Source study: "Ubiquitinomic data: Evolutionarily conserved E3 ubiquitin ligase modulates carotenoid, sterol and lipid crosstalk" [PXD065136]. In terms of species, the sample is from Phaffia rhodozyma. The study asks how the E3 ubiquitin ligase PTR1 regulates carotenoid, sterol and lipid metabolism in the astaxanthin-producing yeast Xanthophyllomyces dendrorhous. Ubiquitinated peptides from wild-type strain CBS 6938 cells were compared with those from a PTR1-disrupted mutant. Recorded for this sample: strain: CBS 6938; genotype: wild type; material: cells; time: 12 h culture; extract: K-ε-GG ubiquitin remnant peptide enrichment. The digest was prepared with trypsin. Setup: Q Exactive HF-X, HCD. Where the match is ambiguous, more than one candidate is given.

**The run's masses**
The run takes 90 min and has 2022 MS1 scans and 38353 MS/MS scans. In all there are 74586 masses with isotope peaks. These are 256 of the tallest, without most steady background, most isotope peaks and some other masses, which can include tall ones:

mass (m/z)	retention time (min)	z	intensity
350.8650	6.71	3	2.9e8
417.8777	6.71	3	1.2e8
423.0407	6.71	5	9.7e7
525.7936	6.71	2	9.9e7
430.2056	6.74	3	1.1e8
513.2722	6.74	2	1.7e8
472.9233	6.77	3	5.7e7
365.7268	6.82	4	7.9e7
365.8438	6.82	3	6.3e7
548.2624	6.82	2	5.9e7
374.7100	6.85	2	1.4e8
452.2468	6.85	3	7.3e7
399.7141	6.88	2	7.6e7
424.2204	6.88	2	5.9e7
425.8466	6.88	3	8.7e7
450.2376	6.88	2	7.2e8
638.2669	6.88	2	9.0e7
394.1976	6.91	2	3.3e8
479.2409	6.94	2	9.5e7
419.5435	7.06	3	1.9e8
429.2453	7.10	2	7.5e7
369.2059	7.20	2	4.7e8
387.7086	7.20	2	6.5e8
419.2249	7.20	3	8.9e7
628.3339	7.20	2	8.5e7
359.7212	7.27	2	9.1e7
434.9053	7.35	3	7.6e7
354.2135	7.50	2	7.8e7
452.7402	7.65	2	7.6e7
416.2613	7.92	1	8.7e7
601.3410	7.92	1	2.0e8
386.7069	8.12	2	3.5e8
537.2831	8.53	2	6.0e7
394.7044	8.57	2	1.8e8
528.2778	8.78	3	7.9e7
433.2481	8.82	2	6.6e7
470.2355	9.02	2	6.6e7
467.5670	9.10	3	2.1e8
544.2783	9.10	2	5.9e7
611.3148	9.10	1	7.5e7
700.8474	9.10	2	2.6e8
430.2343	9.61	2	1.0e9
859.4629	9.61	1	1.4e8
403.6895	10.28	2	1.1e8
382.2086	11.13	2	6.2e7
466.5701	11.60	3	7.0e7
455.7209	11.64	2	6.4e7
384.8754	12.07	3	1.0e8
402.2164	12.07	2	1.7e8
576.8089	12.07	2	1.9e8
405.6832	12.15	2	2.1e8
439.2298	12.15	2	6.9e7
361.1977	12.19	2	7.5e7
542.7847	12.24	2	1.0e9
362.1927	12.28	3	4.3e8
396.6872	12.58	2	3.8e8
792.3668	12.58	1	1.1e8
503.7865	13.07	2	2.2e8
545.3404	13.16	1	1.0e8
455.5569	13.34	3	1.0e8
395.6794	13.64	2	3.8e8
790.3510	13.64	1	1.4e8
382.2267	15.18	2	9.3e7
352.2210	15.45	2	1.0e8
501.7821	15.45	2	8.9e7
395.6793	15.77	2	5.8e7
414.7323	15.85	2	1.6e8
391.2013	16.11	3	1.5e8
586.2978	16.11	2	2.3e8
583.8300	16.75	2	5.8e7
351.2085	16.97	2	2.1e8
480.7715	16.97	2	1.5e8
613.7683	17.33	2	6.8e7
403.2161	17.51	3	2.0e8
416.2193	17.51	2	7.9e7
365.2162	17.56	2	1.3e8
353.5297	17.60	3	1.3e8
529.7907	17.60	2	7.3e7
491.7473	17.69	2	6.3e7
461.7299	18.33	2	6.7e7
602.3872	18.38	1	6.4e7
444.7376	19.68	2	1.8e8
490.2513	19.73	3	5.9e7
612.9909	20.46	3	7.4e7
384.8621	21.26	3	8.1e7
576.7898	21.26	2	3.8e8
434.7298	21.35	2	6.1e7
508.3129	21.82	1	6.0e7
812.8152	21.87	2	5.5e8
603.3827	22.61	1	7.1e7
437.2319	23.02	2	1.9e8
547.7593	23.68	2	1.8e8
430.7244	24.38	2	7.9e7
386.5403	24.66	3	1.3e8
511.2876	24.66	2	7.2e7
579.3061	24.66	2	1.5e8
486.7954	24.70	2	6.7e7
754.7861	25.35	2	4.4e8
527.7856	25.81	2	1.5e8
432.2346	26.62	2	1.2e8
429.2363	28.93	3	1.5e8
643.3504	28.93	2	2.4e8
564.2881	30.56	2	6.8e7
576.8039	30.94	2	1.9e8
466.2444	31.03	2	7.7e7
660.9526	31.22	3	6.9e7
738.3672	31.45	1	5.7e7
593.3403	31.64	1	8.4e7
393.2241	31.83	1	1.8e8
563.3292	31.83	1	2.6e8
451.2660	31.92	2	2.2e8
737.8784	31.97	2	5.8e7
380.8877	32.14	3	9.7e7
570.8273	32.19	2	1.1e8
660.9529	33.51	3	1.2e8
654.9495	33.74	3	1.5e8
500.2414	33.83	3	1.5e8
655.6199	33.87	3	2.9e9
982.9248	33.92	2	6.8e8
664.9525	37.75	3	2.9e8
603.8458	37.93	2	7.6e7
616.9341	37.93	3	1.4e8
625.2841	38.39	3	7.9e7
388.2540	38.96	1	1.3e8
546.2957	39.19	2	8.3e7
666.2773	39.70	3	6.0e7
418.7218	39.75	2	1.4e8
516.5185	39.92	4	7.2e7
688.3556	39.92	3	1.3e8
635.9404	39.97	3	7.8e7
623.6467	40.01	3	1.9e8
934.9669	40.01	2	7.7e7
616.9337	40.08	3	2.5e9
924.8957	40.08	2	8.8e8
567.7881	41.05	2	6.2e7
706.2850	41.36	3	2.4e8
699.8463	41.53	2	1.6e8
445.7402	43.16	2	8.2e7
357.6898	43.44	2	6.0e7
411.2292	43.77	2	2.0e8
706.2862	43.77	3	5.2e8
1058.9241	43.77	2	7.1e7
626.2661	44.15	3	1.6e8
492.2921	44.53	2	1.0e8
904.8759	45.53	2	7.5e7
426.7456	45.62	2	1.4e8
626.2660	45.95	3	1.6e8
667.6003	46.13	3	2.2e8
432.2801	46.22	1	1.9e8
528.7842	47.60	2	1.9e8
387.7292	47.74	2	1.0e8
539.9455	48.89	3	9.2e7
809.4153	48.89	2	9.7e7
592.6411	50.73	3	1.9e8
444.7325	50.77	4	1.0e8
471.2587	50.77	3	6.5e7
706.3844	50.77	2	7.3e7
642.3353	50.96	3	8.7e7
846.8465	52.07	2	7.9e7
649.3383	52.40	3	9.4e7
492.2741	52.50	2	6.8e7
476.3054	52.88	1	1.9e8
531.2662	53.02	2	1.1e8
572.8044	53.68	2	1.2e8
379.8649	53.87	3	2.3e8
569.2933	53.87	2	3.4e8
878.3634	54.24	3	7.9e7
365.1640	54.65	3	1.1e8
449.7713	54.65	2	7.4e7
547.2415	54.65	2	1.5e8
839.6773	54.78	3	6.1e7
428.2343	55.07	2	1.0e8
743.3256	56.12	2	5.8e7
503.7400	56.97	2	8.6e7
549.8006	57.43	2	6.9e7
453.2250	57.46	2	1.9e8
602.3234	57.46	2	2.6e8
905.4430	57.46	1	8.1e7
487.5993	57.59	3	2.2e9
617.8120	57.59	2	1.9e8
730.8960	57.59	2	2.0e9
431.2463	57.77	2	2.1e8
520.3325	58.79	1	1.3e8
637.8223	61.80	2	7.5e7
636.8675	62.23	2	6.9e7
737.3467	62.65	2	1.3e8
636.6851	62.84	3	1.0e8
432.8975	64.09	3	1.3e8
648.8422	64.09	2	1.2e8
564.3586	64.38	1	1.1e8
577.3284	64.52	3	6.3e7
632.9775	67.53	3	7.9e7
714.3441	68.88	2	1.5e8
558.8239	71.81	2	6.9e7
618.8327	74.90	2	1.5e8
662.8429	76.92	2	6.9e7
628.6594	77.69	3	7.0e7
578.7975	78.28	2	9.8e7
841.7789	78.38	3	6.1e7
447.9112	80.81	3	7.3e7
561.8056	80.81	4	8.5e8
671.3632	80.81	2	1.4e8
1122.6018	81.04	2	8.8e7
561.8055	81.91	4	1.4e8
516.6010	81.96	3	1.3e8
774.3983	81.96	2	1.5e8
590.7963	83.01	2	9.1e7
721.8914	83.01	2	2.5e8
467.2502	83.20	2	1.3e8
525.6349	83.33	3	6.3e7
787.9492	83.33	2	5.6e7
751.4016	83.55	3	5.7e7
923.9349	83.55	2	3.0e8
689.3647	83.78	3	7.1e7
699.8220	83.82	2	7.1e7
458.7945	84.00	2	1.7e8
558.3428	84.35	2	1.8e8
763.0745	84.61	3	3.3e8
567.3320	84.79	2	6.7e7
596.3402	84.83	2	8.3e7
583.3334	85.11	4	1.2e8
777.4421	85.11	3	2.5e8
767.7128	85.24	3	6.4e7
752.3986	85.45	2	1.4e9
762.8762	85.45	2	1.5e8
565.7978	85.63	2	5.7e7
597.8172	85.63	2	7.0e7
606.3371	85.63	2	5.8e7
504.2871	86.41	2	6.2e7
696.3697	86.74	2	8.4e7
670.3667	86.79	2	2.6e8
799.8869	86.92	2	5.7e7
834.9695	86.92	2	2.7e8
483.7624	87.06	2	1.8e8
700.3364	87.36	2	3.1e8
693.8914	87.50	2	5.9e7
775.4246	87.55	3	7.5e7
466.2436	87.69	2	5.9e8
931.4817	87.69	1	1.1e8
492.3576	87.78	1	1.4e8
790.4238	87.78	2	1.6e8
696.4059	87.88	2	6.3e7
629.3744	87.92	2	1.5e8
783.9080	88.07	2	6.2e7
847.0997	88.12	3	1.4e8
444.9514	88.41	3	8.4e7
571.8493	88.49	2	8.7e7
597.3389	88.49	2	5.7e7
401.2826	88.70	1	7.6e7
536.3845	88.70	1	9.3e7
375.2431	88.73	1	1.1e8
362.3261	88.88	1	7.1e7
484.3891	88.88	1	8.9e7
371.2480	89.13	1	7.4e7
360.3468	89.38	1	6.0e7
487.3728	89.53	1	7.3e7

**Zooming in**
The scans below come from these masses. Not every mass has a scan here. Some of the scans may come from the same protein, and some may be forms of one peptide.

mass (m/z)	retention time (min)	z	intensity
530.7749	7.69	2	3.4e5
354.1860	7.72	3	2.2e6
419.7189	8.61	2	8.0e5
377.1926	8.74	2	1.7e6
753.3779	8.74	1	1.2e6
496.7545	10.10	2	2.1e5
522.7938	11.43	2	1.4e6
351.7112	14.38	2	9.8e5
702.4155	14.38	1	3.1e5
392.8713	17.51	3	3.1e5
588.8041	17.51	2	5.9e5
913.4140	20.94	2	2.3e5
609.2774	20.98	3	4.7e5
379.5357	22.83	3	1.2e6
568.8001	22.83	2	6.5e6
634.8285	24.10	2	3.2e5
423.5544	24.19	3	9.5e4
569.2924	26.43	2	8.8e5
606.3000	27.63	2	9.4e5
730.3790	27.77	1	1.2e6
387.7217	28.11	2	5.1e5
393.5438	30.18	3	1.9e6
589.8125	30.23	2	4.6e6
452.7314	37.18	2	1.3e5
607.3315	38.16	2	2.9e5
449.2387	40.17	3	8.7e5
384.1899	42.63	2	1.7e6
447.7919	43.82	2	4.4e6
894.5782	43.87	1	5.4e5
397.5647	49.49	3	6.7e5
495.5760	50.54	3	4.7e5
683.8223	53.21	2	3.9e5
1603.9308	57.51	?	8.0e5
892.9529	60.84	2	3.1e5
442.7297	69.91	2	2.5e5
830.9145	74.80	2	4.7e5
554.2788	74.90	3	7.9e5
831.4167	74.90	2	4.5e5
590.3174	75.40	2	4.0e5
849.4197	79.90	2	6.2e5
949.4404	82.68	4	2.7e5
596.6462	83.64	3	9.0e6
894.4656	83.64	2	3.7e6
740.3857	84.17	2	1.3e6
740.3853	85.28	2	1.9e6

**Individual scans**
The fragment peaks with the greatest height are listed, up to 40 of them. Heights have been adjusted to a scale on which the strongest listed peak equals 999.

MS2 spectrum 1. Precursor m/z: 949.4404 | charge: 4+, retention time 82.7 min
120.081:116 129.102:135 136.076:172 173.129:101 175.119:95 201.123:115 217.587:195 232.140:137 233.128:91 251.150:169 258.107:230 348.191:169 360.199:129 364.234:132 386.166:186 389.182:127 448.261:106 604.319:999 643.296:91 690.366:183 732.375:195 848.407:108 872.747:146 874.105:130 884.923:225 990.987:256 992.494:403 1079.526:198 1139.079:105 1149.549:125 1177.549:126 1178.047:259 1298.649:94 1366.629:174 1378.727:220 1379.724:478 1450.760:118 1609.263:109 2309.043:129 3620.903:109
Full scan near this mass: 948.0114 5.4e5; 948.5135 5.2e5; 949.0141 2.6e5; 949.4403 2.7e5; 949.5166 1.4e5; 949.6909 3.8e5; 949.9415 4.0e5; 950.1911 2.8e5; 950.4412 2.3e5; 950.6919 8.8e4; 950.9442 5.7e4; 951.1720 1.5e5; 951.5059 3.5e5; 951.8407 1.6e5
Ions assigned:
- 604.319: y(6)
- 992.494: y(9)
- 258.107: b(3)
- 1079.526: y(10)
- 732.375: y(7)
- 386.166: b(4)
- 1366.629: y(13)
- 136.076: immonium Y
- 232.140: y(2)
- 360.199: y(4)
- 389.182: int. PYQ
- 120.081: immonium F
- 201.123: int. IS
- 848.407: y(15)^2
- 173.129: int. IS-28
- 175.119: y(1)
First choice: AGEQYENNAGDKVDYGFGAISK[GG]GTESPYQPFGAGR
Conf.: 0.85

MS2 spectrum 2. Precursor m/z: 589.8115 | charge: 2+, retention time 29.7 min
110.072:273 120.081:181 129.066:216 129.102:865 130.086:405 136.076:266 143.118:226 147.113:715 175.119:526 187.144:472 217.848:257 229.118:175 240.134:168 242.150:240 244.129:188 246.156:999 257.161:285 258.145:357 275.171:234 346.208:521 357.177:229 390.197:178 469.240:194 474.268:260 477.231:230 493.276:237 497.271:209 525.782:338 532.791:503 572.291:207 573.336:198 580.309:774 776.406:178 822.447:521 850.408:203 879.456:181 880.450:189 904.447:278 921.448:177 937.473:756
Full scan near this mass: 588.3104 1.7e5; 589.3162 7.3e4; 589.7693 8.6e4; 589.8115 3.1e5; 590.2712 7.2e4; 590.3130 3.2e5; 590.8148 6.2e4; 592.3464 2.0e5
Ions assigned:
- 129.102: y(1)-18
- 580.309: y(5)
- 937.473: y(7)
- 147.113: y(1)
- 822.447: y(6)
- 346.208: y(3)
- 130.086: y(1)-17
- 258.145: y(2)-17
- 525.782: y(8)^2
- 257.161: y(2)-18
- 904.447: b(8)
- 242.150: b(3)
- 493.276: y(4)
- 275.171: y(2)
- 357.177: b(4)
- 129.066: b(2)
- 469.240: y(7)^2
- 120.081: immonium F
- 229.118: int. LD
First choice: AGLDK[GG]SFAQK
Conf.: 0.99

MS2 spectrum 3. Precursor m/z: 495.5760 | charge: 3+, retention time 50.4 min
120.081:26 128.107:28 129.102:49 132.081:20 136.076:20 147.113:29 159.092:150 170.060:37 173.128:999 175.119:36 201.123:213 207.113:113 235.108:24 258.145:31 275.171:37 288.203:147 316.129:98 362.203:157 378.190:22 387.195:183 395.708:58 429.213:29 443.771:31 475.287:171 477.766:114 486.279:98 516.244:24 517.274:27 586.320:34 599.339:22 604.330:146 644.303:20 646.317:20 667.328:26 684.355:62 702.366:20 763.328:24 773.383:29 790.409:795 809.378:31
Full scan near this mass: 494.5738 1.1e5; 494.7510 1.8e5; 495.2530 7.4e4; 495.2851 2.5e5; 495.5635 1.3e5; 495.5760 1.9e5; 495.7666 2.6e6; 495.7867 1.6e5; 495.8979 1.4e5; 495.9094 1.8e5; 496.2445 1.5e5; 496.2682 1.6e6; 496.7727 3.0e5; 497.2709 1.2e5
Ions assigned:
- 207.113: a(2)
- 175.119: y(1)
- 809.378: y(6)
- 517.274: y(4)
- 120.081: immonium F
- 235.108: b(2)
- 136.076: immonium Y
- 646.317: y(5)
First choice: SFAQK[GG]YENLDR
Conf.: 0.90
Probable co-eluting peptide: TVWEISQK [z=2] - y(1) 147.113, b(2) 201.123, y(2) 275.171, y(3) 362.203, y(4) 475.287, b(4) 516.244, y(5) 604.330, y(6) 790.409

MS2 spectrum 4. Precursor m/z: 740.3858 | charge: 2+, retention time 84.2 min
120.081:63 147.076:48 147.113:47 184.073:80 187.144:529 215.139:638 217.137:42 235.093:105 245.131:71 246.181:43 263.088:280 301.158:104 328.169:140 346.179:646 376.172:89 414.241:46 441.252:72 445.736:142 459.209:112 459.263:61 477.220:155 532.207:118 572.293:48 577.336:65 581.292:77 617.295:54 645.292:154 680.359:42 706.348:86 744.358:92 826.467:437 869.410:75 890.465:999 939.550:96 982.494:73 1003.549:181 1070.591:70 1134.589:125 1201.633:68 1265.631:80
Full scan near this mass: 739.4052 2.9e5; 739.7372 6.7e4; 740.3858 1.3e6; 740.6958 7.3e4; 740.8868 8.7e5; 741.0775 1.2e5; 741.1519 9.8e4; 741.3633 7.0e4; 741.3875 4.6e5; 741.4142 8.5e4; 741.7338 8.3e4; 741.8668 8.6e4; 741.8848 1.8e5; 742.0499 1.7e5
Ions assigned:
- 890.465: y(8)
- 346.179: b(3)
- 215.139: b(2)
- 187.144: a(2)
- 826.467: y(8)-64
- 263.088: int. MM
- 1003.549: y(9)
- 477.220: b(4)
- 645.292: int. PTDM[Oxidation]AI
- 445.736: y(8)^2
- 328.169: b(3)-18
- 1134.589: y(10)
- 532.207: int. PTDM[Oxidation]A
- 459.209: b(4)-18
- 235.093: int. MM-28
- 939.550: y(9)-64
- 376.172: int. LMM
- 1265.631: y(11)
- 245.131: int. LM
- 1070.591: y(10)-64
- 1201.633: y(11)-64
- 577.336: y(5)
- 572.293: b(5)-18
- 147.113: y(1)
- 246.181: y(2)
- 217.137: int. LM-28
First choice: TLMMLPTDM[Oxidation]AIVK
Conf.: 0.99

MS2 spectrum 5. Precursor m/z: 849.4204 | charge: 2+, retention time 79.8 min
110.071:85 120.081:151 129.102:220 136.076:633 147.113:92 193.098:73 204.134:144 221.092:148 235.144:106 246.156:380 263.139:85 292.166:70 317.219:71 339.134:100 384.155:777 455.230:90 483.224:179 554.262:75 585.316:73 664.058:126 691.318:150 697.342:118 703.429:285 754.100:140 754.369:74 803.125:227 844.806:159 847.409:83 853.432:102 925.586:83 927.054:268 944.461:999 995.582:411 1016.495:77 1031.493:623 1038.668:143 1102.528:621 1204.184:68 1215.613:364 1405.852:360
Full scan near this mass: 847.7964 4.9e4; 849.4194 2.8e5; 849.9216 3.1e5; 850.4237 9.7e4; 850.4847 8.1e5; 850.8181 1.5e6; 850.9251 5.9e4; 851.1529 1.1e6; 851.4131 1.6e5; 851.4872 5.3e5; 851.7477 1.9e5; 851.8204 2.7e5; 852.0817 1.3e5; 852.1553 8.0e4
Ions assigned:
- 944.461: y(9)
- 384.155: b(3)
- 136.076: immonium Y
- 1031.493: y(10)
- 1102.528: y(11)
- 246.156: y(2)
- 1215.613: y(12)
- 483.224: b(4)
- 691.318: y(6)
- 221.092: b(2)
- 235.144: int. YV-28
- 455.230: a(4)
- 263.139: int. YV
- 847.409: y(8)
- 754.369: b(7)
- 193.098: a(2)
First choice: GYYVLASPGVAQMDAR
Conf.: 0.99

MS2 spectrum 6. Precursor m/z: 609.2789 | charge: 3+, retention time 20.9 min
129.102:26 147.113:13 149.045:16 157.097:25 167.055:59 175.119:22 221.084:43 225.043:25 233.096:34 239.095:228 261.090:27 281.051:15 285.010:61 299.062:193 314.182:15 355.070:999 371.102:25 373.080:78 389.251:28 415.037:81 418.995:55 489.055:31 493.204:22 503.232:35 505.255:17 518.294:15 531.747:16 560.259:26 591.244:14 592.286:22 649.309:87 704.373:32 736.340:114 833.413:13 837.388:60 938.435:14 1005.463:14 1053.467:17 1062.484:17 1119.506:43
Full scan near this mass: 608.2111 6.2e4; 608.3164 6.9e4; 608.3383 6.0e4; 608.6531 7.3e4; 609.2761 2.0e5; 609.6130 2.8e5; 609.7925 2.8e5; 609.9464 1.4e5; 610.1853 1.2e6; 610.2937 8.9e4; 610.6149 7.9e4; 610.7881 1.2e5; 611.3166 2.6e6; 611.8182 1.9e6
Ions assigned:
- 736.340: y(7)
- 649.309: y(6)
- 837.388: y(8)
- 503.232: b(3)
- 233.096: a(2)
- 261.090: b(2)
- 175.119: y(1)
- 592.286: y(5)
- 1053.467: y(10)
- 505.255: y(4)
- 938.435: y(9)
First choice: MEK[GG]AAQDTTSGSC[Carbamidomethyl]GIR
Conf.: 0.99

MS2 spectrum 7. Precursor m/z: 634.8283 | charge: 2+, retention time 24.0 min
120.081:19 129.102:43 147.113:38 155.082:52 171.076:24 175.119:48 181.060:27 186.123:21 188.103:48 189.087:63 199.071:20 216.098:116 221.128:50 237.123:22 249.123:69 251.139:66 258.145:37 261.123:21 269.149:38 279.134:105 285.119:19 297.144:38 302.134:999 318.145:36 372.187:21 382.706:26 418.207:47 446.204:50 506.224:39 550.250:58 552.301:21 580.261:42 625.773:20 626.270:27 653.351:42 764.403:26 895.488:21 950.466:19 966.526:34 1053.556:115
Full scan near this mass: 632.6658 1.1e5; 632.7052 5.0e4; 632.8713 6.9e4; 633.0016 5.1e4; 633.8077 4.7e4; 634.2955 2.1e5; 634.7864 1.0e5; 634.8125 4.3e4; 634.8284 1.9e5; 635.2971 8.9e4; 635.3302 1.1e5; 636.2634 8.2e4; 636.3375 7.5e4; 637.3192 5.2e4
Ions assigned:
- 216.098: b(2)
- 1053.556: y(8)
- 188.103: a(2)
- 129.102: y(1)-18
- 653.351: y(5)
- 147.113: y(1)
- 258.145: y(2)-18
- 966.526: y(7)
- 895.488: y(6)
- 552.301: y(4)
- 199.071: b(2)-17
- 285.119: b(3)-18
First choice: SQSAK[GG]TYLEK
Conf.: 0.99

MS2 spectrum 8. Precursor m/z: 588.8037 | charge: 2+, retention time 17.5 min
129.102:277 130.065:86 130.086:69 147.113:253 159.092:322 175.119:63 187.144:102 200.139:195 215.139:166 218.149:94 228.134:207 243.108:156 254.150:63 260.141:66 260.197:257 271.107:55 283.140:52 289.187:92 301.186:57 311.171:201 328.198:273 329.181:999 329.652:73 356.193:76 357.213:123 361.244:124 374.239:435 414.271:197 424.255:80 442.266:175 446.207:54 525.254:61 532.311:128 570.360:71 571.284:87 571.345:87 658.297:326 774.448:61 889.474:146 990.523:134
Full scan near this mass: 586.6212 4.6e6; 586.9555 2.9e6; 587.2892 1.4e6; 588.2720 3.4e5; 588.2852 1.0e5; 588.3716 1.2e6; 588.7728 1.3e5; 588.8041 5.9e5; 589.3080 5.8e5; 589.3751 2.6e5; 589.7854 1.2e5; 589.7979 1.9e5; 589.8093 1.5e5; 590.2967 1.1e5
Ions assigned:
- 159.092: immonium W
- 129.102: y(1)-18
- 147.113: y(1)
- 228.134: int. GVA
- 200.139: y(2)-18
- 889.474: y(8)
- 990.523: y(9)
- 532.311: y(6)
- 218.149: y(2)
- 289.187: y(3)
- 130.086: y(1)-17
- 260.141: a(2)
- 774.448: y(7)
First choice: WTDK[GG]SGVAAK
Conf.: 0.99

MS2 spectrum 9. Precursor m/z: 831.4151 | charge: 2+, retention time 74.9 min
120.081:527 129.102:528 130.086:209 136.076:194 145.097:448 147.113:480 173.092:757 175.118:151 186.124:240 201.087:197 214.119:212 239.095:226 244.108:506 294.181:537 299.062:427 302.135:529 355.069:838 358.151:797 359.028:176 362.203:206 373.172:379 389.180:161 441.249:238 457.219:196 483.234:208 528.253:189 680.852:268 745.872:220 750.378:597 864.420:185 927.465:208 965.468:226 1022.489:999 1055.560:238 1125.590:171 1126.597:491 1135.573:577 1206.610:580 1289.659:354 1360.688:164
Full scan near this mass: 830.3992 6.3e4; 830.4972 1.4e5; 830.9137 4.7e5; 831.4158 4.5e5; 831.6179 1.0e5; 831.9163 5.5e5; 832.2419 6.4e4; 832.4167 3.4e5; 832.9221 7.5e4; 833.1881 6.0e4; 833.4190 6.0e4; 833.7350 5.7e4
Ions assigned:
- 173.092: b(2)
- 294.181: y(2)
- 302.135: b(3)
- 129.102: y(1)-18
- 120.081: immonium F
- 1126.597: y(9) isotope
- 147.113: y(1)
- 145.097: a(2)
- 373.172: b(4)
- 441.249: y(3)
- 130.086: y(1)-17
- 136.076: immonium Y
- 1125.590: y(9)
First choice: TAEAYAKDEQLFFK at M+1
Conf.: 0.98

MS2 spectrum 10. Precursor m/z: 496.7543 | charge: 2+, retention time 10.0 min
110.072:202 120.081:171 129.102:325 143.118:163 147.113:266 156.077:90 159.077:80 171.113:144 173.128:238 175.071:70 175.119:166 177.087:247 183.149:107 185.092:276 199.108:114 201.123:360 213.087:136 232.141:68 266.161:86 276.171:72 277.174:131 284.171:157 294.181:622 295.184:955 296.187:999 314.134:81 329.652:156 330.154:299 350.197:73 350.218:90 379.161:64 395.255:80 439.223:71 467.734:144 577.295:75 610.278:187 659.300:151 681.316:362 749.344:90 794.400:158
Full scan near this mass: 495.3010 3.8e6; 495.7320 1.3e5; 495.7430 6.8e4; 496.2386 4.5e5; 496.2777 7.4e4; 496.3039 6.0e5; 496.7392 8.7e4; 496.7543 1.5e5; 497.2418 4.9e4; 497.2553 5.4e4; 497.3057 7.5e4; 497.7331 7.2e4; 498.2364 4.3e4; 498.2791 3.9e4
Ions assigned:
- 294.181: b(3)-18
- 681.316: y(7)
- 610.278: y(6)
- 175.119: y(1)
- 794.400: y(8)
- 171.113: a(2)
- 199.108: b(2)
First choice: TPIASSSSSR
Conf.: 0.90

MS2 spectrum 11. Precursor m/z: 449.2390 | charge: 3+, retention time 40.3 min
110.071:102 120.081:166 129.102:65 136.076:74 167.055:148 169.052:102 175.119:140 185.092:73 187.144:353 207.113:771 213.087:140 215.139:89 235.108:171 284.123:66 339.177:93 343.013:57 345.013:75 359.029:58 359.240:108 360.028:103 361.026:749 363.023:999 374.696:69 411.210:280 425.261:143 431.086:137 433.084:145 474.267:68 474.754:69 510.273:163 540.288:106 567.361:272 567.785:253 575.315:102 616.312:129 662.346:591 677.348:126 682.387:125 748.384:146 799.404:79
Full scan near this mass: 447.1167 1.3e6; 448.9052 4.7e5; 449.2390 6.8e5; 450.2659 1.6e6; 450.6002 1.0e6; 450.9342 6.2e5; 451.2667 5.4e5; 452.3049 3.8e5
Ions assigned:
- 411.210: y(11)^3
- 567.785: y(10)^2
- 510.273: y(9)^2
- 748.384: y(6)
- 425.261: y(3)
- 175.119: y(1)
- 616.312: y(11)^2
- 677.348: y(5)
- 540.288: y(4)
- 110.071: immonium H
- 339.177: y(5)^2
- 474.754: y(8)^2
- 374.696: y(6)^2
First choice: LPDASLAHDHLR at M+1
Conf.: 0.99

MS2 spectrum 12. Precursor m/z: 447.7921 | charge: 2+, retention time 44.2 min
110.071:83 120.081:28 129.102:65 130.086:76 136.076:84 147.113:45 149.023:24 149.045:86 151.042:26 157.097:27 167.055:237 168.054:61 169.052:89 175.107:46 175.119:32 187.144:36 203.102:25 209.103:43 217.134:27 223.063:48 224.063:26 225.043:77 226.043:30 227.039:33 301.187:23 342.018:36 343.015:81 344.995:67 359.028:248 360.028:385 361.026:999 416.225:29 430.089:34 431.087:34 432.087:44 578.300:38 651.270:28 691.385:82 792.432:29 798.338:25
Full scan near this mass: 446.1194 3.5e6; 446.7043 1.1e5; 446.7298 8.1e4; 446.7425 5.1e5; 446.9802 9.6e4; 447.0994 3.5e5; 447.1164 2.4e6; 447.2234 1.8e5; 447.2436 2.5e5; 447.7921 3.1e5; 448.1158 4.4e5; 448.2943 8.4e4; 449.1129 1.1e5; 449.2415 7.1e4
Ions assigned:
- 110.071: immonium H
- 130.086: y(1)-17
- 129.102: y(1)-18
- 147.113: y(1)
- 209.103: b(2)
First choice: HAVLLTLK
Conf.: 0.90

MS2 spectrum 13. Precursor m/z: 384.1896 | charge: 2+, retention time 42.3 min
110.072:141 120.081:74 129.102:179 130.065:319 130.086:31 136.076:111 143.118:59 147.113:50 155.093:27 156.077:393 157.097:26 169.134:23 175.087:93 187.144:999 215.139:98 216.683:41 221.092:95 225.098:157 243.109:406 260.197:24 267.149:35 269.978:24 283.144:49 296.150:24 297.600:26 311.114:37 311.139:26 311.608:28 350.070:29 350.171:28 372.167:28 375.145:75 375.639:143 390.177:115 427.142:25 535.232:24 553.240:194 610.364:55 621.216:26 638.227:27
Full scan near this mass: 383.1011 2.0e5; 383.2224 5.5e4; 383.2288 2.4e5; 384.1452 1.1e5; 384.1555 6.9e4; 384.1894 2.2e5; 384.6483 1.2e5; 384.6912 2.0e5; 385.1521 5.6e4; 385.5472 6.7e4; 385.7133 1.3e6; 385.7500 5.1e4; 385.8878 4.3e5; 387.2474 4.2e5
Ions assigned: no ion series assigned
First choice: none found

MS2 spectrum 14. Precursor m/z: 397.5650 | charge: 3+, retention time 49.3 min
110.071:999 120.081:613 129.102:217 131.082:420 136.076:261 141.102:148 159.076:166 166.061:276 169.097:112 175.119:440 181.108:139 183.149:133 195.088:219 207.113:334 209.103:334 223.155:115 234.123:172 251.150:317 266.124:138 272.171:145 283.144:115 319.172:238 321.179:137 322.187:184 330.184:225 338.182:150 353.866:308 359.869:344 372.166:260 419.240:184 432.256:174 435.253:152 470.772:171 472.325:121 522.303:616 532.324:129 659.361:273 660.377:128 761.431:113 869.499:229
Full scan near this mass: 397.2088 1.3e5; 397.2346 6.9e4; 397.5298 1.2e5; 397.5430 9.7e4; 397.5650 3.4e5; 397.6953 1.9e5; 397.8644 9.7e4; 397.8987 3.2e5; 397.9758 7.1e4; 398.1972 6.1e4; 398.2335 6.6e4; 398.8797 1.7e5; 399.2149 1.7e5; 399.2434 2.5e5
Ions assigned:
- 110.071: immonium H
- 522.303: y(4)
- 120.081: immonium F
- 175.119: y(1)
- 359.869: y(9)^3
- 209.103: int. HA
- 251.150: b(2)
- 659.361: y(5)
- 869.499: b(8)
- 330.184: y(5)^2
- 322.187: b(3)
- 419.240: b(4)
- 470.772: y(8)^2
- 435.253: b(8)^2
- 338.182: int. IHS
- 141.102: int. AP-28
- 181.108: int. HA-28
- 321.179: y(5)-18^2
- 532.324: b(5)
- 223.155: a(2)
- 169.097: int. AP
First choice: IHAPIHSIFR
Conf.: 0.99

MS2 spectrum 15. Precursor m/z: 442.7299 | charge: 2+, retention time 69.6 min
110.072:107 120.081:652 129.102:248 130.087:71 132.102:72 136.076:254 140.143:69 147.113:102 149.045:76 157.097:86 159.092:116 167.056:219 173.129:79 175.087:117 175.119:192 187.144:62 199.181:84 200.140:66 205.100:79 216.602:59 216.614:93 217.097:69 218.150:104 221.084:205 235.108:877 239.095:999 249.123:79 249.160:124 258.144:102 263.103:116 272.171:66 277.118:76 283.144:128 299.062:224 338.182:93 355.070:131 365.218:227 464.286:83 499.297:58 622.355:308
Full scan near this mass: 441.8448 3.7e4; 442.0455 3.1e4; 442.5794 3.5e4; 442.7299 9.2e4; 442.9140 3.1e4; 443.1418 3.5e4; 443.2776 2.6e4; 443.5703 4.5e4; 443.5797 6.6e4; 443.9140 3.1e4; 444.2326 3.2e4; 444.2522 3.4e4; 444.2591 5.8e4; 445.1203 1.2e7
Ions assigned:
- 235.108: a(2)
- 120.081: immonium F
- 622.355: y(6)
- 129.102: y(1)-18
- 365.218: y(3)
- 263.103: b(2)
- 218.150: y(2)
- 258.144: int. SAV
- 147.113: y(1)
- 464.286: y(4)
- 130.087: y(1)-17
- 200.140: y(2)-18
First choice: DFSAVFAK
Conf.: 0.99

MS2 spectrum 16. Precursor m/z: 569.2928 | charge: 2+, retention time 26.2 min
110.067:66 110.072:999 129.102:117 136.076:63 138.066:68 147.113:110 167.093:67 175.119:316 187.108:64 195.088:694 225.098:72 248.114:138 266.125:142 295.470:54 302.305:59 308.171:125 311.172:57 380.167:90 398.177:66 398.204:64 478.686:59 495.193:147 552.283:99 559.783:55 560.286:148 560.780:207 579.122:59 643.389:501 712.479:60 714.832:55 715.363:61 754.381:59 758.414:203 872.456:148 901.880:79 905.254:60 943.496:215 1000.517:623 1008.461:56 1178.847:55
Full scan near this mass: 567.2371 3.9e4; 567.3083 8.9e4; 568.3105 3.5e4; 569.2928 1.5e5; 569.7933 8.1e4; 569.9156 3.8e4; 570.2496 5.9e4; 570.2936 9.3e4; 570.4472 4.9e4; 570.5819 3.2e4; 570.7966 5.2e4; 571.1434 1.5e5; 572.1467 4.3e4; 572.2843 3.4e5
Ions assigned:
- 110.072: immonium H
- 195.088: b(2)
- 1000.517: y(10)
- 643.389: y(6)
- 175.119: y(1)
- 943.496: y(9)
- 560.780: precursor-17^2
- 758.414: y(7)
- 560.286: precursor-18^2
- 872.456: y(8)
- 495.193: b(5)
- 266.125: b(3)
- 248.114: b(3)-18
- 380.167: b(4)
- 167.093: a(2)
First choice: HGANN[Deamidated]GLNLAR
Conf.: 0.99

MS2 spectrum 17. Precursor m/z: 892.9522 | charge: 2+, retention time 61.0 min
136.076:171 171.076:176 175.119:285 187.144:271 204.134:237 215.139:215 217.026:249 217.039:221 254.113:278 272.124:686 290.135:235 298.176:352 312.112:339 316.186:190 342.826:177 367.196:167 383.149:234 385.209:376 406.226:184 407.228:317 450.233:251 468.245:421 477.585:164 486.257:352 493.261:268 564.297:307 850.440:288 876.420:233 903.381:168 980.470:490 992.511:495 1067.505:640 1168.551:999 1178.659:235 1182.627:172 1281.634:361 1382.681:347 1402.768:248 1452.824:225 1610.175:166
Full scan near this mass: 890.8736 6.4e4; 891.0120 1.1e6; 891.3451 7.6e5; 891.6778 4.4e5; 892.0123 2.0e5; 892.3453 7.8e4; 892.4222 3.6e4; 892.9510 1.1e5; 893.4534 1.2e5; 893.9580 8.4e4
Ions assigned:
- 1168.551: y(12)
- 272.124: b(3)-18
- 1067.505: y(11)
- 980.470: y(10)
- 385.209: b(4)-18
- 1281.634: y(13)
- 298.176: int. TTL-18
- 486.257: b(5)-18
- 1382.681: y(14)
- 564.297: y(6)
- 187.144: int. TL-28
- 493.261: y(5)
- 204.134: y(2)
- 290.135: b(3)
- 876.420: y(9)-17
- 215.139: int. TL
- 316.186: int. TTL
- 406.226: y(4)
- 171.076: b(2)-18
First choice: STTLTLTSSPTMASTTGK
Conf.: 0.99

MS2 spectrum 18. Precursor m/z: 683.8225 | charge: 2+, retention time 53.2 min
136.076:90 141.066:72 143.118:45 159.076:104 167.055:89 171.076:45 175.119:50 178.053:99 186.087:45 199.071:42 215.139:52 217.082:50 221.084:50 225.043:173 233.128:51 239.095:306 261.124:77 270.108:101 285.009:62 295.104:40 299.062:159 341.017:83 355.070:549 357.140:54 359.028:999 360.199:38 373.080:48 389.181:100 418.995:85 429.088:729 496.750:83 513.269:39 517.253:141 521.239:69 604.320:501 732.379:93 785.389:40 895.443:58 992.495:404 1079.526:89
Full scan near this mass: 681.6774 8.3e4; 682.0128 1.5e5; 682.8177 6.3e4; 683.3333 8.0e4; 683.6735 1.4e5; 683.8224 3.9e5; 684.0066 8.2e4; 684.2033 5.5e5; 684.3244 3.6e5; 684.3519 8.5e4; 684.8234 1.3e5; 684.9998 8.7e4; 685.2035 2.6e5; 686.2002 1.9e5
Against scan 1, the neutral mass is about 2428.10 Da lighter. Recurring here: scan 1's y(1), y(4), y(6), y(7), y(9) and y(10).
Ions assigned:
- 604.320: y(6)
- 992.495: y(9)
- 159.076: b(2)
- 270.108: b(3)-18
- 389.181: int. PYQ
- 732.379: y(7)
- 136.076: immonium Y
- 1079.526: y(10)
- 496.750: y(9)^2
- 141.066: b(2)-18
- 895.443: y(8)
- 357.140: b(4)-18
- 175.119: y(1)
- 186.087: int. GAG
- 360.199: y(4)
First choice: GTESPYQPFGAGR
Conf.: 0.99

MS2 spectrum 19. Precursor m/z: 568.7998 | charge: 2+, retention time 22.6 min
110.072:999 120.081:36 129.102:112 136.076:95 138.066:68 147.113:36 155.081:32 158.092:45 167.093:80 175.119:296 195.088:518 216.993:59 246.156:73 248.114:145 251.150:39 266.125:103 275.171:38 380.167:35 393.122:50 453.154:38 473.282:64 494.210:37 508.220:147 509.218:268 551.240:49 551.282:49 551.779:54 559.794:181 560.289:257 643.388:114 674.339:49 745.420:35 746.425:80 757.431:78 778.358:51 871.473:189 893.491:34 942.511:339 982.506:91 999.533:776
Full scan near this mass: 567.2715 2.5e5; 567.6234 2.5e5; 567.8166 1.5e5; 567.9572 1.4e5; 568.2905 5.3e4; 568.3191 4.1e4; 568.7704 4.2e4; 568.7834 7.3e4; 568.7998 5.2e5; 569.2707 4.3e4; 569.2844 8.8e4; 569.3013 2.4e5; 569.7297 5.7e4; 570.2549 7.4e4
Compared with scan 16, this peptide measures about 0.99 Da lighter. The peaks in common include that scan's b(2), b(3), b(4), y(1) and y(6). Shifted by that mass: scan 16's b(5) to 494.210, y(7) to 757.431, y(8) to 871.473, y(9) to 942.511, y(10) to 999.533.
Ions assigned:
- 110.072: immonium H
- 999.533: y(10)
- 195.088: b(2)
- 942.511: y(9)
- 175.119: y(1)
- 560.289: precursor-17^2
- 871.473: y(8)
- 559.794: precursor-18^2
- 248.114: b(3)-18
- 643.388: y(6)
- 266.125: b(3)
- 982.506: y(10)-17
- 167.093: a(2)
- 757.431: y(7)
- 246.156: y(2)
- 473.282: y(4)
- 778.358: b(8)
- 158.092: y(1)-17
- 494.210: b(5)
- 380.167: b(4)
First choice: HGANNGLNLAR
Conf.: 0.99

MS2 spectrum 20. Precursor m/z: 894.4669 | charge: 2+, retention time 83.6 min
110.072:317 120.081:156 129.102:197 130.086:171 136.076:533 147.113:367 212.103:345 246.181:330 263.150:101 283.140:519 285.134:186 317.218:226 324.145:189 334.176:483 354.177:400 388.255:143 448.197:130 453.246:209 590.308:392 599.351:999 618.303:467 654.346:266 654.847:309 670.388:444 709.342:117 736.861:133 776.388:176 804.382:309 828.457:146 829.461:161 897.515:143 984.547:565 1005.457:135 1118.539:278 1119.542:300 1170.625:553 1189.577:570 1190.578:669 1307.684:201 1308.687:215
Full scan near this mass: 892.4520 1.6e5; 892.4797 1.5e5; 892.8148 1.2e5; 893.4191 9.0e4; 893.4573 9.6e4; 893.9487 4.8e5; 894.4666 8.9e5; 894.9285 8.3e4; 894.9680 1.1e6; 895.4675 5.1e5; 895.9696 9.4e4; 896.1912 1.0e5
Ions assigned:
- 599.351: y(6)
- 1190.578: b(10) isotope
- 1189.577: b(10)
- 984.547: y(10)
- 1170.625: y(11)
- 136.076: immonium Y
- 283.140: int. APN
- 334.176: b(3)
- 618.303: b(5)
- 670.388: y(7)
- 354.177: int. APNA
- 590.308: a(5)
- 147.113: y(1)
- 212.103: int. PN
- 246.181: y(2)
- 110.072: immonium H
- 654.847: y(12)^2 isotope
- 804.382: b(6)
- 1119.542: b(9) isotope
- 1118.539: b(9)
- 654.346: y(12)^2
- 317.218: y(3)
- 1308.687: y(12) isotope
- 453.246: int. PNAAV
- 1307.684: y(12)
- 129.102: y(1)-18
- 324.145: int. HW
- 285.134: int. FH
- 776.388: a(6)
- 130.086: y(1)-17
- 120.081: immonium F
- 388.255: y(4)
- 897.515: y(9)
- 1005.457: b(8)
- 448.197: int. YFH
First choice: GIYFHWSNIAPNAAVK
Conf.: 0.99

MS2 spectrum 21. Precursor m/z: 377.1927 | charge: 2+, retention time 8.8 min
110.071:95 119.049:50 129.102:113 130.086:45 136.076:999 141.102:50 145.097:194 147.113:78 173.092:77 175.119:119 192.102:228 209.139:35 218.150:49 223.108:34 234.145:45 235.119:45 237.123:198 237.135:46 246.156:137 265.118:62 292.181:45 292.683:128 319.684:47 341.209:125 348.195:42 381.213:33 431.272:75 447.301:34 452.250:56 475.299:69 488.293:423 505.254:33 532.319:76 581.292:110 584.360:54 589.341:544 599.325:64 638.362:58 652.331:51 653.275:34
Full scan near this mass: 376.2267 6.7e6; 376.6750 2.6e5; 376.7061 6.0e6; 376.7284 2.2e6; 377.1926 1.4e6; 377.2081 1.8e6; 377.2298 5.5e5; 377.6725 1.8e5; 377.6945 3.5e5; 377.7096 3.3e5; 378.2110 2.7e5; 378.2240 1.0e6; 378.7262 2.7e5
Ions assigned:
- 136.076: immonium Y
- 145.097: a(2)
- 129.102: y(1)-18
- 581.292: y(5)
- 147.113: y(1)
- 173.092: b(2)
- 452.250: y(4)
- 652.331: y(6)
- 218.150: y(2)
- 130.086: y(1)-17
- 381.213: y(3)
First choice: TAEAYAK
Conf.: 0.99

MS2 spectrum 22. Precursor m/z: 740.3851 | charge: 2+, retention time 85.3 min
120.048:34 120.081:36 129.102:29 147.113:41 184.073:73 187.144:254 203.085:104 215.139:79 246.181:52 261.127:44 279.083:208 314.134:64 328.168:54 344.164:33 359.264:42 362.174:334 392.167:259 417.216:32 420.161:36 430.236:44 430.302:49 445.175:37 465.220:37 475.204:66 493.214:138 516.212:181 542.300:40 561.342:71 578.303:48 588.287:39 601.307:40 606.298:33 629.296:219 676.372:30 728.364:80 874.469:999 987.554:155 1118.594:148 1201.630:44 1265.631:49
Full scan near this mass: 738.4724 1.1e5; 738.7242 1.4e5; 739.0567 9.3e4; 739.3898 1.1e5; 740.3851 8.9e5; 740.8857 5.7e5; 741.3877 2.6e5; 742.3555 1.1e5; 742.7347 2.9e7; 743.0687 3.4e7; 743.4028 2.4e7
Same precursor as scan 4. A modification may sit on another residue here, which would move the fragments between the two sites. Recurring here: that scan's b(2), y(1), y(2) and y(11).
Ions assigned:
- 874.469: y(8)
- 362.174: b(3)
- 392.167: int. LM[Oxidation]M
- 187.144: a(2)
- 629.296: int. PTDMAI
- 279.083: int. M[Oxidation]M
- 516.212: int. PTDMA
- 987.554: y(9)
- 1118.594: y(10)
- 493.214: b(4)
- 203.085: int. MA
- 215.139: b(2)
- 561.342: y(5)
- 475.204: b(4)-18
- 314.134: int. PTD
- 246.181: y(2)
- 1265.631: y(11)
- 430.302: y(4)
- 578.303: a(5)
- 1201.630: y(11)-64
- 261.127: int. LM[Oxidation]
- 359.264: y(3)
- 147.113: y(1)
- 542.300: b(5)-64
- 588.287: b(5)-18
- 445.175: int. PTDM
- 465.220: a(4)
- 606.298: b(5)
- 344.164: b(3)-18
- 676.372: y(6)
- 129.102: y(1)-18
First choice: TLM[Oxidation]MLPTDMAIVK
Conf.: 0.99

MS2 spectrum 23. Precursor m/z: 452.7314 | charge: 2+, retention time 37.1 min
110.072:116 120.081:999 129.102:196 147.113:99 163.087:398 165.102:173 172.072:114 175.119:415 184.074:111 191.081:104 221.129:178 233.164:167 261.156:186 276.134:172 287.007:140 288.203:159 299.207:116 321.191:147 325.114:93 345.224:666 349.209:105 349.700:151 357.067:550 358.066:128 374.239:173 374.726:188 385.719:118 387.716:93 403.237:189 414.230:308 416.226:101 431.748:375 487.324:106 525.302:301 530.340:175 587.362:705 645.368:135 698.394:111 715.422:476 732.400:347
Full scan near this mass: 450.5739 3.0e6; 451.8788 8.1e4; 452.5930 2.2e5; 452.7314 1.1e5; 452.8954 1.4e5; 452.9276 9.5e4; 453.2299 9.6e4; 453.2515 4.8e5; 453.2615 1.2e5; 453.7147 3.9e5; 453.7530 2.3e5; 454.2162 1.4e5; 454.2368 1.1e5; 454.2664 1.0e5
Ions assigned:
- 129.102: y(1)-18
- 261.156: y(3)
- 374.239: y(4)
- 172.072: b(2)
- 487.324: y(5)
- 147.113: y(1)
First choice: GNDMILGGK
Conf.: 0.90

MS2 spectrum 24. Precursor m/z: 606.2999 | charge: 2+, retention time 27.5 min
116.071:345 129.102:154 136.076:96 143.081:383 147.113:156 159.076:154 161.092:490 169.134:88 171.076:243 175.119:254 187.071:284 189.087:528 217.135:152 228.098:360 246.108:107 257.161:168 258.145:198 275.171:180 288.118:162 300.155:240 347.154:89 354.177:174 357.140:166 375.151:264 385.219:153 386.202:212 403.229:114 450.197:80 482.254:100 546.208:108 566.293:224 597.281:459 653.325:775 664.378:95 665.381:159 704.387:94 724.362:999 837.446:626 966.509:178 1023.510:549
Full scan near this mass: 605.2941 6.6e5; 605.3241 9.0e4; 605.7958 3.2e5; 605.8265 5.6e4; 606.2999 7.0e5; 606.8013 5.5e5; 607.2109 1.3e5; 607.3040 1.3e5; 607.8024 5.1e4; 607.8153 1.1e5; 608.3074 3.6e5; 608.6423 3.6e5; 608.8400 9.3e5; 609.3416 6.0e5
Ions assigned:
- 724.362: y(6)
- 653.325: y(5)
- 837.446: y(7)
- 1023.510: y(9)
- 189.087: b(2)
- 161.092: a(2)
- 228.098: b(3)-18
- 187.071: int. GE
- 375.151: b(4)
- 171.076: b(2)-18
- 300.155: int. GEL
- 566.293: y(4)
- 386.202: y(3)-17
- 258.145: y(2)-17
- 275.171: y(2)
- 257.161: y(2)-18
- 357.140: b(4)-18
- 288.118: int. TGE
- 147.113: y(1)
- 159.076: int. TG
- 129.102: y(1)-18
- 385.219: y(3)-18
- 403.229: y(3)
- 246.108: b(3)
- 136.076: immonium Y
- 347.154: a(4)
- 450.197: int. ASYQ
First choice: STGELASYQQK
Conf.: 0.99

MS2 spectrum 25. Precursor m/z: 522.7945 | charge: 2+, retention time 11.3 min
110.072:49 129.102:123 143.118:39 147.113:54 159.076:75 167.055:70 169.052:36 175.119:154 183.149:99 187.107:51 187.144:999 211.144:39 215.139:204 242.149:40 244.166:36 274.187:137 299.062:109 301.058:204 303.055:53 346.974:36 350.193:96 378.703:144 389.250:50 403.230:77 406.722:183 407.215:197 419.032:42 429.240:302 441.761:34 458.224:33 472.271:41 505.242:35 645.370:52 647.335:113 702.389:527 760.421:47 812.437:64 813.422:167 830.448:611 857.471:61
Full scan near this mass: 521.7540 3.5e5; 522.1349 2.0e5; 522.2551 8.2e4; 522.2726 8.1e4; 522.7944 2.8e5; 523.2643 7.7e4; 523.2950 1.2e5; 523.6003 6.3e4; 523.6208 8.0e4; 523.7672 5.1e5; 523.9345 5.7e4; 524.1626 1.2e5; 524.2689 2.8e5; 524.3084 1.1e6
Ions assigned:
- 187.144: a(2)
- 830.448: y(6)
- 702.389: y(5)
- 215.139: b(2)
- 407.215: y(6)-17^2
- 406.722: y(6)-18^2
- 813.422: y(6)-17
- 175.119: y(1)
- 274.187: y(2)
- 403.230: y(3)
- 812.437: y(6)-18
- 645.370: y(4)
- 472.271: y(7)^2
- 242.149: int. LQ
First choice: TLQGK[GG]EVR
Conf.: 0.99

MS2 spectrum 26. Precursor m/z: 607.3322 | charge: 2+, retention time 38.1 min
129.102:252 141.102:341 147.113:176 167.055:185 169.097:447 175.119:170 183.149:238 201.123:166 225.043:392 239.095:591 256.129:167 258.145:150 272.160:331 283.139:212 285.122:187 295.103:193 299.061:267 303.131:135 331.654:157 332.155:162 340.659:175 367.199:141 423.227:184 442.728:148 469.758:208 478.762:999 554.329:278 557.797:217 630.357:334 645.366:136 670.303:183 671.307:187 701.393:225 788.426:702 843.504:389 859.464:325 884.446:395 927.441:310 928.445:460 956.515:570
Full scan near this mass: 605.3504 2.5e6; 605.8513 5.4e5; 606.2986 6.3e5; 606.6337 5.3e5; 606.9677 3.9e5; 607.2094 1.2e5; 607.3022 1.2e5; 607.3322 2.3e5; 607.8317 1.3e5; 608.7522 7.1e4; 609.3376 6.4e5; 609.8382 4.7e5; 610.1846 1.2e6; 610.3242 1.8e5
Ions assigned:
- 478.762: y(12)^2
- 788.426: y(10)
- 956.515: y(12)
- 630.357: y(8)
- 859.464: y(11)
- 129.102: y(1)-18
- 701.393: y(9)
- 469.758: y(12)-18^2
- 147.113: y(1)
- 256.129: int. PAS
- 201.123: y(2)-17
- 258.145: b(3)
First choice: SGIPASAGGGALGAK
Conf.: 0.90

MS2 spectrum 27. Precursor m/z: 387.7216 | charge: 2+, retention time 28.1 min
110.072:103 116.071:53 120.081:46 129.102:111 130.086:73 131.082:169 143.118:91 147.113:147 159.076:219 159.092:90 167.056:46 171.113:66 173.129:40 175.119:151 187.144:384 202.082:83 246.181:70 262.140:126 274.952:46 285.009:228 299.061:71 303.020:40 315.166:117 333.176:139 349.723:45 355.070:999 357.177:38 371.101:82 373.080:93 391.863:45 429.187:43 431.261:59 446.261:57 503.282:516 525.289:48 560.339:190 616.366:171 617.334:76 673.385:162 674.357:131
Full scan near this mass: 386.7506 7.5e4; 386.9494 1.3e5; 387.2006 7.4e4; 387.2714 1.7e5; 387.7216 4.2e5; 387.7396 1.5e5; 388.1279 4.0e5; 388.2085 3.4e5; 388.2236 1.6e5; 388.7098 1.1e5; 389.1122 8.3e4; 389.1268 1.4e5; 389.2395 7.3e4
Ions assigned:
- 503.282: y(5)
- 159.076: b(2)
- 616.366: y(6)
- 131.082: a(2)
- 673.385: y(7)
- 147.113: y(1)
- 333.176: y(3)
- 262.140: y(2)
- 315.166: y(3)-18
- 129.102: y(1)-18
- 130.086: y(1)-17
- 446.261: y(4)
- 357.177: int. GLAD
First choice: TGIGLADK
Conf.: 0.99

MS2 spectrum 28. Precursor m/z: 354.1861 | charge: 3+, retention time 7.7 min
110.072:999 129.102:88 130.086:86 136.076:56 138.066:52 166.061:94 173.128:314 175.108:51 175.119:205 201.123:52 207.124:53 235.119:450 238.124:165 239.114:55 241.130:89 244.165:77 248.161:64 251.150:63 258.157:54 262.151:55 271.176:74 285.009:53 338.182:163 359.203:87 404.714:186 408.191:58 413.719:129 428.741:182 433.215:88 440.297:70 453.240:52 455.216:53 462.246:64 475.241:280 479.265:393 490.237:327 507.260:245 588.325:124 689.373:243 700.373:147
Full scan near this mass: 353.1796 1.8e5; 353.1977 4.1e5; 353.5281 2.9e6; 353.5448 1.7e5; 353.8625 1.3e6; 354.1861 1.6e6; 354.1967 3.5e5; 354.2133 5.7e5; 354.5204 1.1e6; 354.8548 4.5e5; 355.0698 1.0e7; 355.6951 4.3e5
Ions assigned:
- 110.072: immonium H
- 235.119: b(2)
- 475.241: y(3)
- 689.373: y(5)
- 175.119: y(1)
- 404.714: y(6)-18^2
- 238.124: y(3)^2
- 338.182: y(2)
- 413.719: y(6)^2
- 588.325: y(4)
- 462.246: y(7)^2
- 251.150: int. IH
- 136.076: immonium Y
- 239.114: int. HT
- 207.124: a(2)
- 455.216: b(4)-18
- 453.240: y(7)-18^2
First choice: HPHTIHYR
Conf.: 0.99

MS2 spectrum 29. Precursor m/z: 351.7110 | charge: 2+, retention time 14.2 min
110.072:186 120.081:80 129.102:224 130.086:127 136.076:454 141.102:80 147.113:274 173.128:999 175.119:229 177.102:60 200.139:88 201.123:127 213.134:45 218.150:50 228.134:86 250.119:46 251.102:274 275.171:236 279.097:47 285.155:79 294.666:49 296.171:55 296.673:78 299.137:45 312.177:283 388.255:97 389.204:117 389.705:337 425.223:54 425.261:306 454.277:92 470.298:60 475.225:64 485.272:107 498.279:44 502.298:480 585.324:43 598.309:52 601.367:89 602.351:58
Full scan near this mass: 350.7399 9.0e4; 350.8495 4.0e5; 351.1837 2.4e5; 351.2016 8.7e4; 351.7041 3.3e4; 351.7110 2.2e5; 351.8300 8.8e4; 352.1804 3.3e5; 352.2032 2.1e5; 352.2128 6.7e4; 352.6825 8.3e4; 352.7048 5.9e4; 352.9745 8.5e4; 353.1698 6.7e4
Ions assigned:
- 173.128: a(2)
- 502.298: y(5)
- 147.113: y(1)
- 275.171: y(3)
- 129.102: y(1)-18
- 130.086: y(1)-17
- 201.123: b(2)
- 485.272: b(5)
- 388.255: y(4)
- 601.367: y(6)
- 200.139: y(2)-18
- 228.134: int. NI
- 285.155: int. NIG
- 218.150: y(2)
First choice: TVNIGAK
Conf.: 0.99

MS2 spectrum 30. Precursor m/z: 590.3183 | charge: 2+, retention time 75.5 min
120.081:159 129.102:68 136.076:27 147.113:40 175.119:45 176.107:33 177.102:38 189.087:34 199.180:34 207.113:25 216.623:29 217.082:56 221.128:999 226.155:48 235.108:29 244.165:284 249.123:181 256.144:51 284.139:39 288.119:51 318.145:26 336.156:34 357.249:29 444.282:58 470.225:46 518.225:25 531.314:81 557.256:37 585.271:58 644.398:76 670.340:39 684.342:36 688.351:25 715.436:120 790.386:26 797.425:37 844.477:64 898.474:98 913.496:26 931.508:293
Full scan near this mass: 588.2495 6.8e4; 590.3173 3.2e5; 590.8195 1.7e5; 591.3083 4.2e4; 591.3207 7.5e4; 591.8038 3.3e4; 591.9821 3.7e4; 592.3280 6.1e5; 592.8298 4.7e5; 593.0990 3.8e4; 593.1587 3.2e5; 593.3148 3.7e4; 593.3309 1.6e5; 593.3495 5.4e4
Ions assigned:
- 221.128: a(2)
- 931.508: y(9)
- 244.165: y(2)
- 249.123: b(2)
- 120.081: immonium F
- 715.436: y(7)
- 531.314: y(5)
- 644.398: y(6)
- 129.102: y(1)-18
- 844.477: y(8)
- 444.282: y(4)
- 217.082: int. SE
- 288.119: int. SEA
- 226.155: y(2)-18
- 147.113: y(1)
- 189.087: int. SE-28
- 336.156: b(3)
- 357.249: y(3)
- 235.108: int. FS
- 318.145: b(3)-18
- 913.496: y(9)-18
- 518.225: b(5)-18
- 207.113: int. FS-28
First choice: TFSEALSSLPK
Conf.: 0.99

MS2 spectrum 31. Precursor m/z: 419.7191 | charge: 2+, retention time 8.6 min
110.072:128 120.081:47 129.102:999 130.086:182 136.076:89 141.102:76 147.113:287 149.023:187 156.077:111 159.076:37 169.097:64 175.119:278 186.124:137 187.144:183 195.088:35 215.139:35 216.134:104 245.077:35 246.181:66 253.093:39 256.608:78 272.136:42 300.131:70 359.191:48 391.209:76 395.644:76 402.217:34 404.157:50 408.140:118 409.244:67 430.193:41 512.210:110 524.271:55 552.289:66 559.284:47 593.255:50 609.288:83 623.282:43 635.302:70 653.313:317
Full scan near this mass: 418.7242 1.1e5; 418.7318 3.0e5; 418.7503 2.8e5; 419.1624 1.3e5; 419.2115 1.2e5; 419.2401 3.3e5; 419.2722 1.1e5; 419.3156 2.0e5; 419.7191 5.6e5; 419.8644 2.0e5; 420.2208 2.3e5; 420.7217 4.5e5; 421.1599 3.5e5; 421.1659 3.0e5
Ions assigned:
- 129.102: y(1)-18
- 653.313: y(5)
- 147.113: y(1)
- 130.086: y(1)-17
- 186.124: b(2)
- 408.140: int. EDY
- 136.076: immonium Y
- 391.209: y(6)^2
- 635.302: y(5)-18
- 409.244: y(3)
- 246.181: y(2)
- 169.097: b(2)-17
- 524.271: y(4)
- 593.255: b(5)
- 430.193: b(4)
First choice: GKEDYVK
Conf.: 0.99

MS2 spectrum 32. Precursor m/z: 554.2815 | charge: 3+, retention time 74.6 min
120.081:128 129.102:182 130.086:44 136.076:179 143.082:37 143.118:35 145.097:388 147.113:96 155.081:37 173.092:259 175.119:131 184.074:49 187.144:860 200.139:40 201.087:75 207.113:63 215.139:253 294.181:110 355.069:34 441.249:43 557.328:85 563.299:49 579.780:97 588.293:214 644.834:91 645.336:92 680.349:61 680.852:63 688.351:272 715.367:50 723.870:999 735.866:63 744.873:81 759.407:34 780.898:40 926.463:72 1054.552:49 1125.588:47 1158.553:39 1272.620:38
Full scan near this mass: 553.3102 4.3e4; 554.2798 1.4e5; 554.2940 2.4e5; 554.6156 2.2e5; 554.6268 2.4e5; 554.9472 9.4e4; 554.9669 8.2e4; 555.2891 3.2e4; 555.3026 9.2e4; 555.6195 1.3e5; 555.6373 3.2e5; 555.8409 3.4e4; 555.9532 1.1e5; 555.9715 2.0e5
Relative to scan 21, this peptide measures about 907.45 Da heavier. The peaks in common include scan 21's b(2) and y(1). Moved by the same mass: that scan's y(2) to 1125.588 (y(9) here).
Ions assigned:
- 145.097: a(2)
- 173.092: b(2)
- 129.102: y(1)-18
- 136.076: immonium Y
- 120.081: immonium F
- 294.181: y(2)
- 147.113: y(1)
- 645.336: y(10)^2 isotope
- 644.834: y(10)^2
- 744.873: y(12)^2
- 926.463: y(7)
- 735.866: y(12)-18^2
- 680.852: y(11)^2 isotope
- 680.349: y(11)^2
- 563.299: y(9)^2
- 1054.552: y(8)
- 1125.588: y(9)
- 130.086: y(1)-17
- 441.249: y(3)
- 155.081: b(2)-18
First choice: TAEAYAKDEQLFFK
Conf.: 0.99

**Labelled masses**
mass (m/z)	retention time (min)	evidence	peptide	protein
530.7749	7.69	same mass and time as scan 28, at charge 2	HPHTIHYR	CYP51
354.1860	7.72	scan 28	HPHTIHYR	CYP51
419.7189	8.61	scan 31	GKEDYVK	Peroxidase (A0A0F7SN55)
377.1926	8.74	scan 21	TAEAYAK	Peroxidase (A0A0F7SN55)
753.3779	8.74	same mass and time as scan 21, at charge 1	TAEAYAK	Peroxidase (A0A0F7SN55)
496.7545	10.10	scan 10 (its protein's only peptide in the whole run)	TPIASSSSSR	Uncharacterized protein (A0A0F7SS12) (rests on one peptide)
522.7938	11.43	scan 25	TLQGK[GG]EVR	CYP51
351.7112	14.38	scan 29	TVNIGAK	Rna-binding domain-containing protein (A0A0F7SM54)
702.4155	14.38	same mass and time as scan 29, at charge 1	TVNIGAK	Rna-binding domain-containing protein (A0A0F7SM54)
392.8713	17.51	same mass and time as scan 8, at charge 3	WTDK[GG]SGVAAK	CYP51
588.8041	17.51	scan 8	WTDK[GG]SGVAAK	CYP51
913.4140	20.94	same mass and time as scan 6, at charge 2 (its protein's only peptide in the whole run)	MEK[GG]AAQDTTSGSC[Carbamidomethyl]GIR	Kinase (A0A0F7STR6) (rests on one peptide)
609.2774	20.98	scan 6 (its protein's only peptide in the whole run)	MEK[GG]AAQDTTSGSC[Carbamidomethyl]GIR	Kinase (A0A0F7STR6) (rests on one peptide)
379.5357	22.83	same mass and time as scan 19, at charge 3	HGANNGLNLAR	Peroxidase (A0A0F7SN55)
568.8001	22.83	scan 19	HGANNGLNLAR	Peroxidase (A0A0F7SN55)
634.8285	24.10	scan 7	SQSAK[GG]TYLEK	20s proteasome subunit (A0A0F7SWY1)
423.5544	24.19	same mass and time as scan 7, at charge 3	SQSAK[GG]TYLEK	20s proteasome subunit (A0A0F7SWY1)
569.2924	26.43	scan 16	HGANN[Deamidated]GLNLAR	Peroxidase (A0A0F7SN55)
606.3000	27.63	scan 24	STGELASYQQK	20s proteasome subunit (A0A0F7SWY1)
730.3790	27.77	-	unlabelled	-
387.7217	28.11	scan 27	TGIGLADK	Rna-binding domain-containing protein (A0A0F7SM54)
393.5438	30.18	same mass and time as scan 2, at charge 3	AGLDK[GG]SFAQK	CYP51
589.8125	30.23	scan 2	AGLDK[GG]SFAQK	CYP51
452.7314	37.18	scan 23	GNDMILGGK	CYP51
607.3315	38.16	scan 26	SGIPASAGGGALGAK	RNA polymerase II assessory factor Cdc73p (A0A0F7SNE1)
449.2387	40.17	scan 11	LPDASLAHDHLR at M+1	Peroxidase (A0A0F7SN55)
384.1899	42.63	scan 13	unlabelled	-
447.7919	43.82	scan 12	HAVLLTLK	20s proteasome subunit (A0A0F7SWY1)
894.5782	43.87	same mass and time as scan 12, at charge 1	HAVLLTLK	20s proteasome subunit (A0A0F7SWY1)
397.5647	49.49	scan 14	IHAPIHSIFR	CYP51
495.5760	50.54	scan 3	SFAQK[GG]YENLDR	CYP51
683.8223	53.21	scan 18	GTESPYQPFGAGR	CYP51
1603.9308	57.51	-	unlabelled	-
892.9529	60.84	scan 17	STTLTLTSSPTMASTTGK	RNA polymerase II assessory factor Cdc73p (A0A0F7SNE1)
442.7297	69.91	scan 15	DFSAVFAK	Peroxidase (A0A0F7SN55)
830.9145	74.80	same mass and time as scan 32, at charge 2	TAEAYAKDEQLFFK	Peroxidase (A0A0F7SN55)
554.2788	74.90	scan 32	TAEAYAKDEQLFFK	Peroxidase (A0A0F7SN55)
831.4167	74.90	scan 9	TAEAYAKDEQLFFK at M+1	Peroxidase (A0A0F7SN55)
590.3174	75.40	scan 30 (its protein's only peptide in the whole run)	TFSEALSSLPK	non-specific serine/threonine protein kinase (A0A0F7SKG5) (rests on one peptide)
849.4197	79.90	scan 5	GYYVLASPGVAQMDAR	CYP51
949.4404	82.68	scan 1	AGEQYENNAGDKVDYGFGAISK[GG]GTESPYQPFGAGR	CYP51
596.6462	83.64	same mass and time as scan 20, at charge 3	GIYFHWSNIAPNAAVK	RNA polymerase II assessory factor Cdc73p (A0A0F7SNE1)
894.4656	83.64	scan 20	GIYFHWSNIAPNAAVK	RNA polymerase II assessory factor Cdc73p (A0A0F7SNE1)
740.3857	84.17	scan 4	TLMMLPTDM[Oxidation]AIVK	Peroxidase (A0A0F7SN55)
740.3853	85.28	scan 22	TLM[Oxidation]MLPTDMAIVK	Peroxidase (A0A0F7SN55)

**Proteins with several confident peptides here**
- Scans 1, 2, 3, 5, 8, 14, 18, 23, 25 and 28: 10 peptides of Cyp51F1 (CYP51, A0A0F6RA04, Phaffia rhodozyma). These scans cover residues 108-116, 214-237, 381-390, 416-431, 444-488 and 534-541 of its 550 residues.
- Scans 4, 9, 11, 15, 16, 19, 21, 22, 31 and 32: 7 peptides of Peroxidase (A0A0F7SN55, Phaffia rhodozyma). These scans cover residues 98-104, 163-173, 228-239, 313-325 and 332-353 of its 384 residues.
- Scans 7, 12 and 24: 3 peptides of 20s proteasome subunit (A0A0F7SWY1, Phaffia rhodozyma). These scans cover residues 35-42, 44-54 and 157-166 of its 289 residues.
- Scans 17, 20 and 26: 3 peptides of RNA polymerase II assessory factor Cdc73p (A0A0F7SNE1, Phaffia rhodozyma). These scans cover residues 183-200, 244-258 and 383-398 of its 435 residues.
- Scans 27 and 29: 2 peptides of Rna-binding domain-containing protein (A0A0F7SM54, Phaffia rhodozyma). These scans cover residues 218-224 and 235-242 of its 246 residues.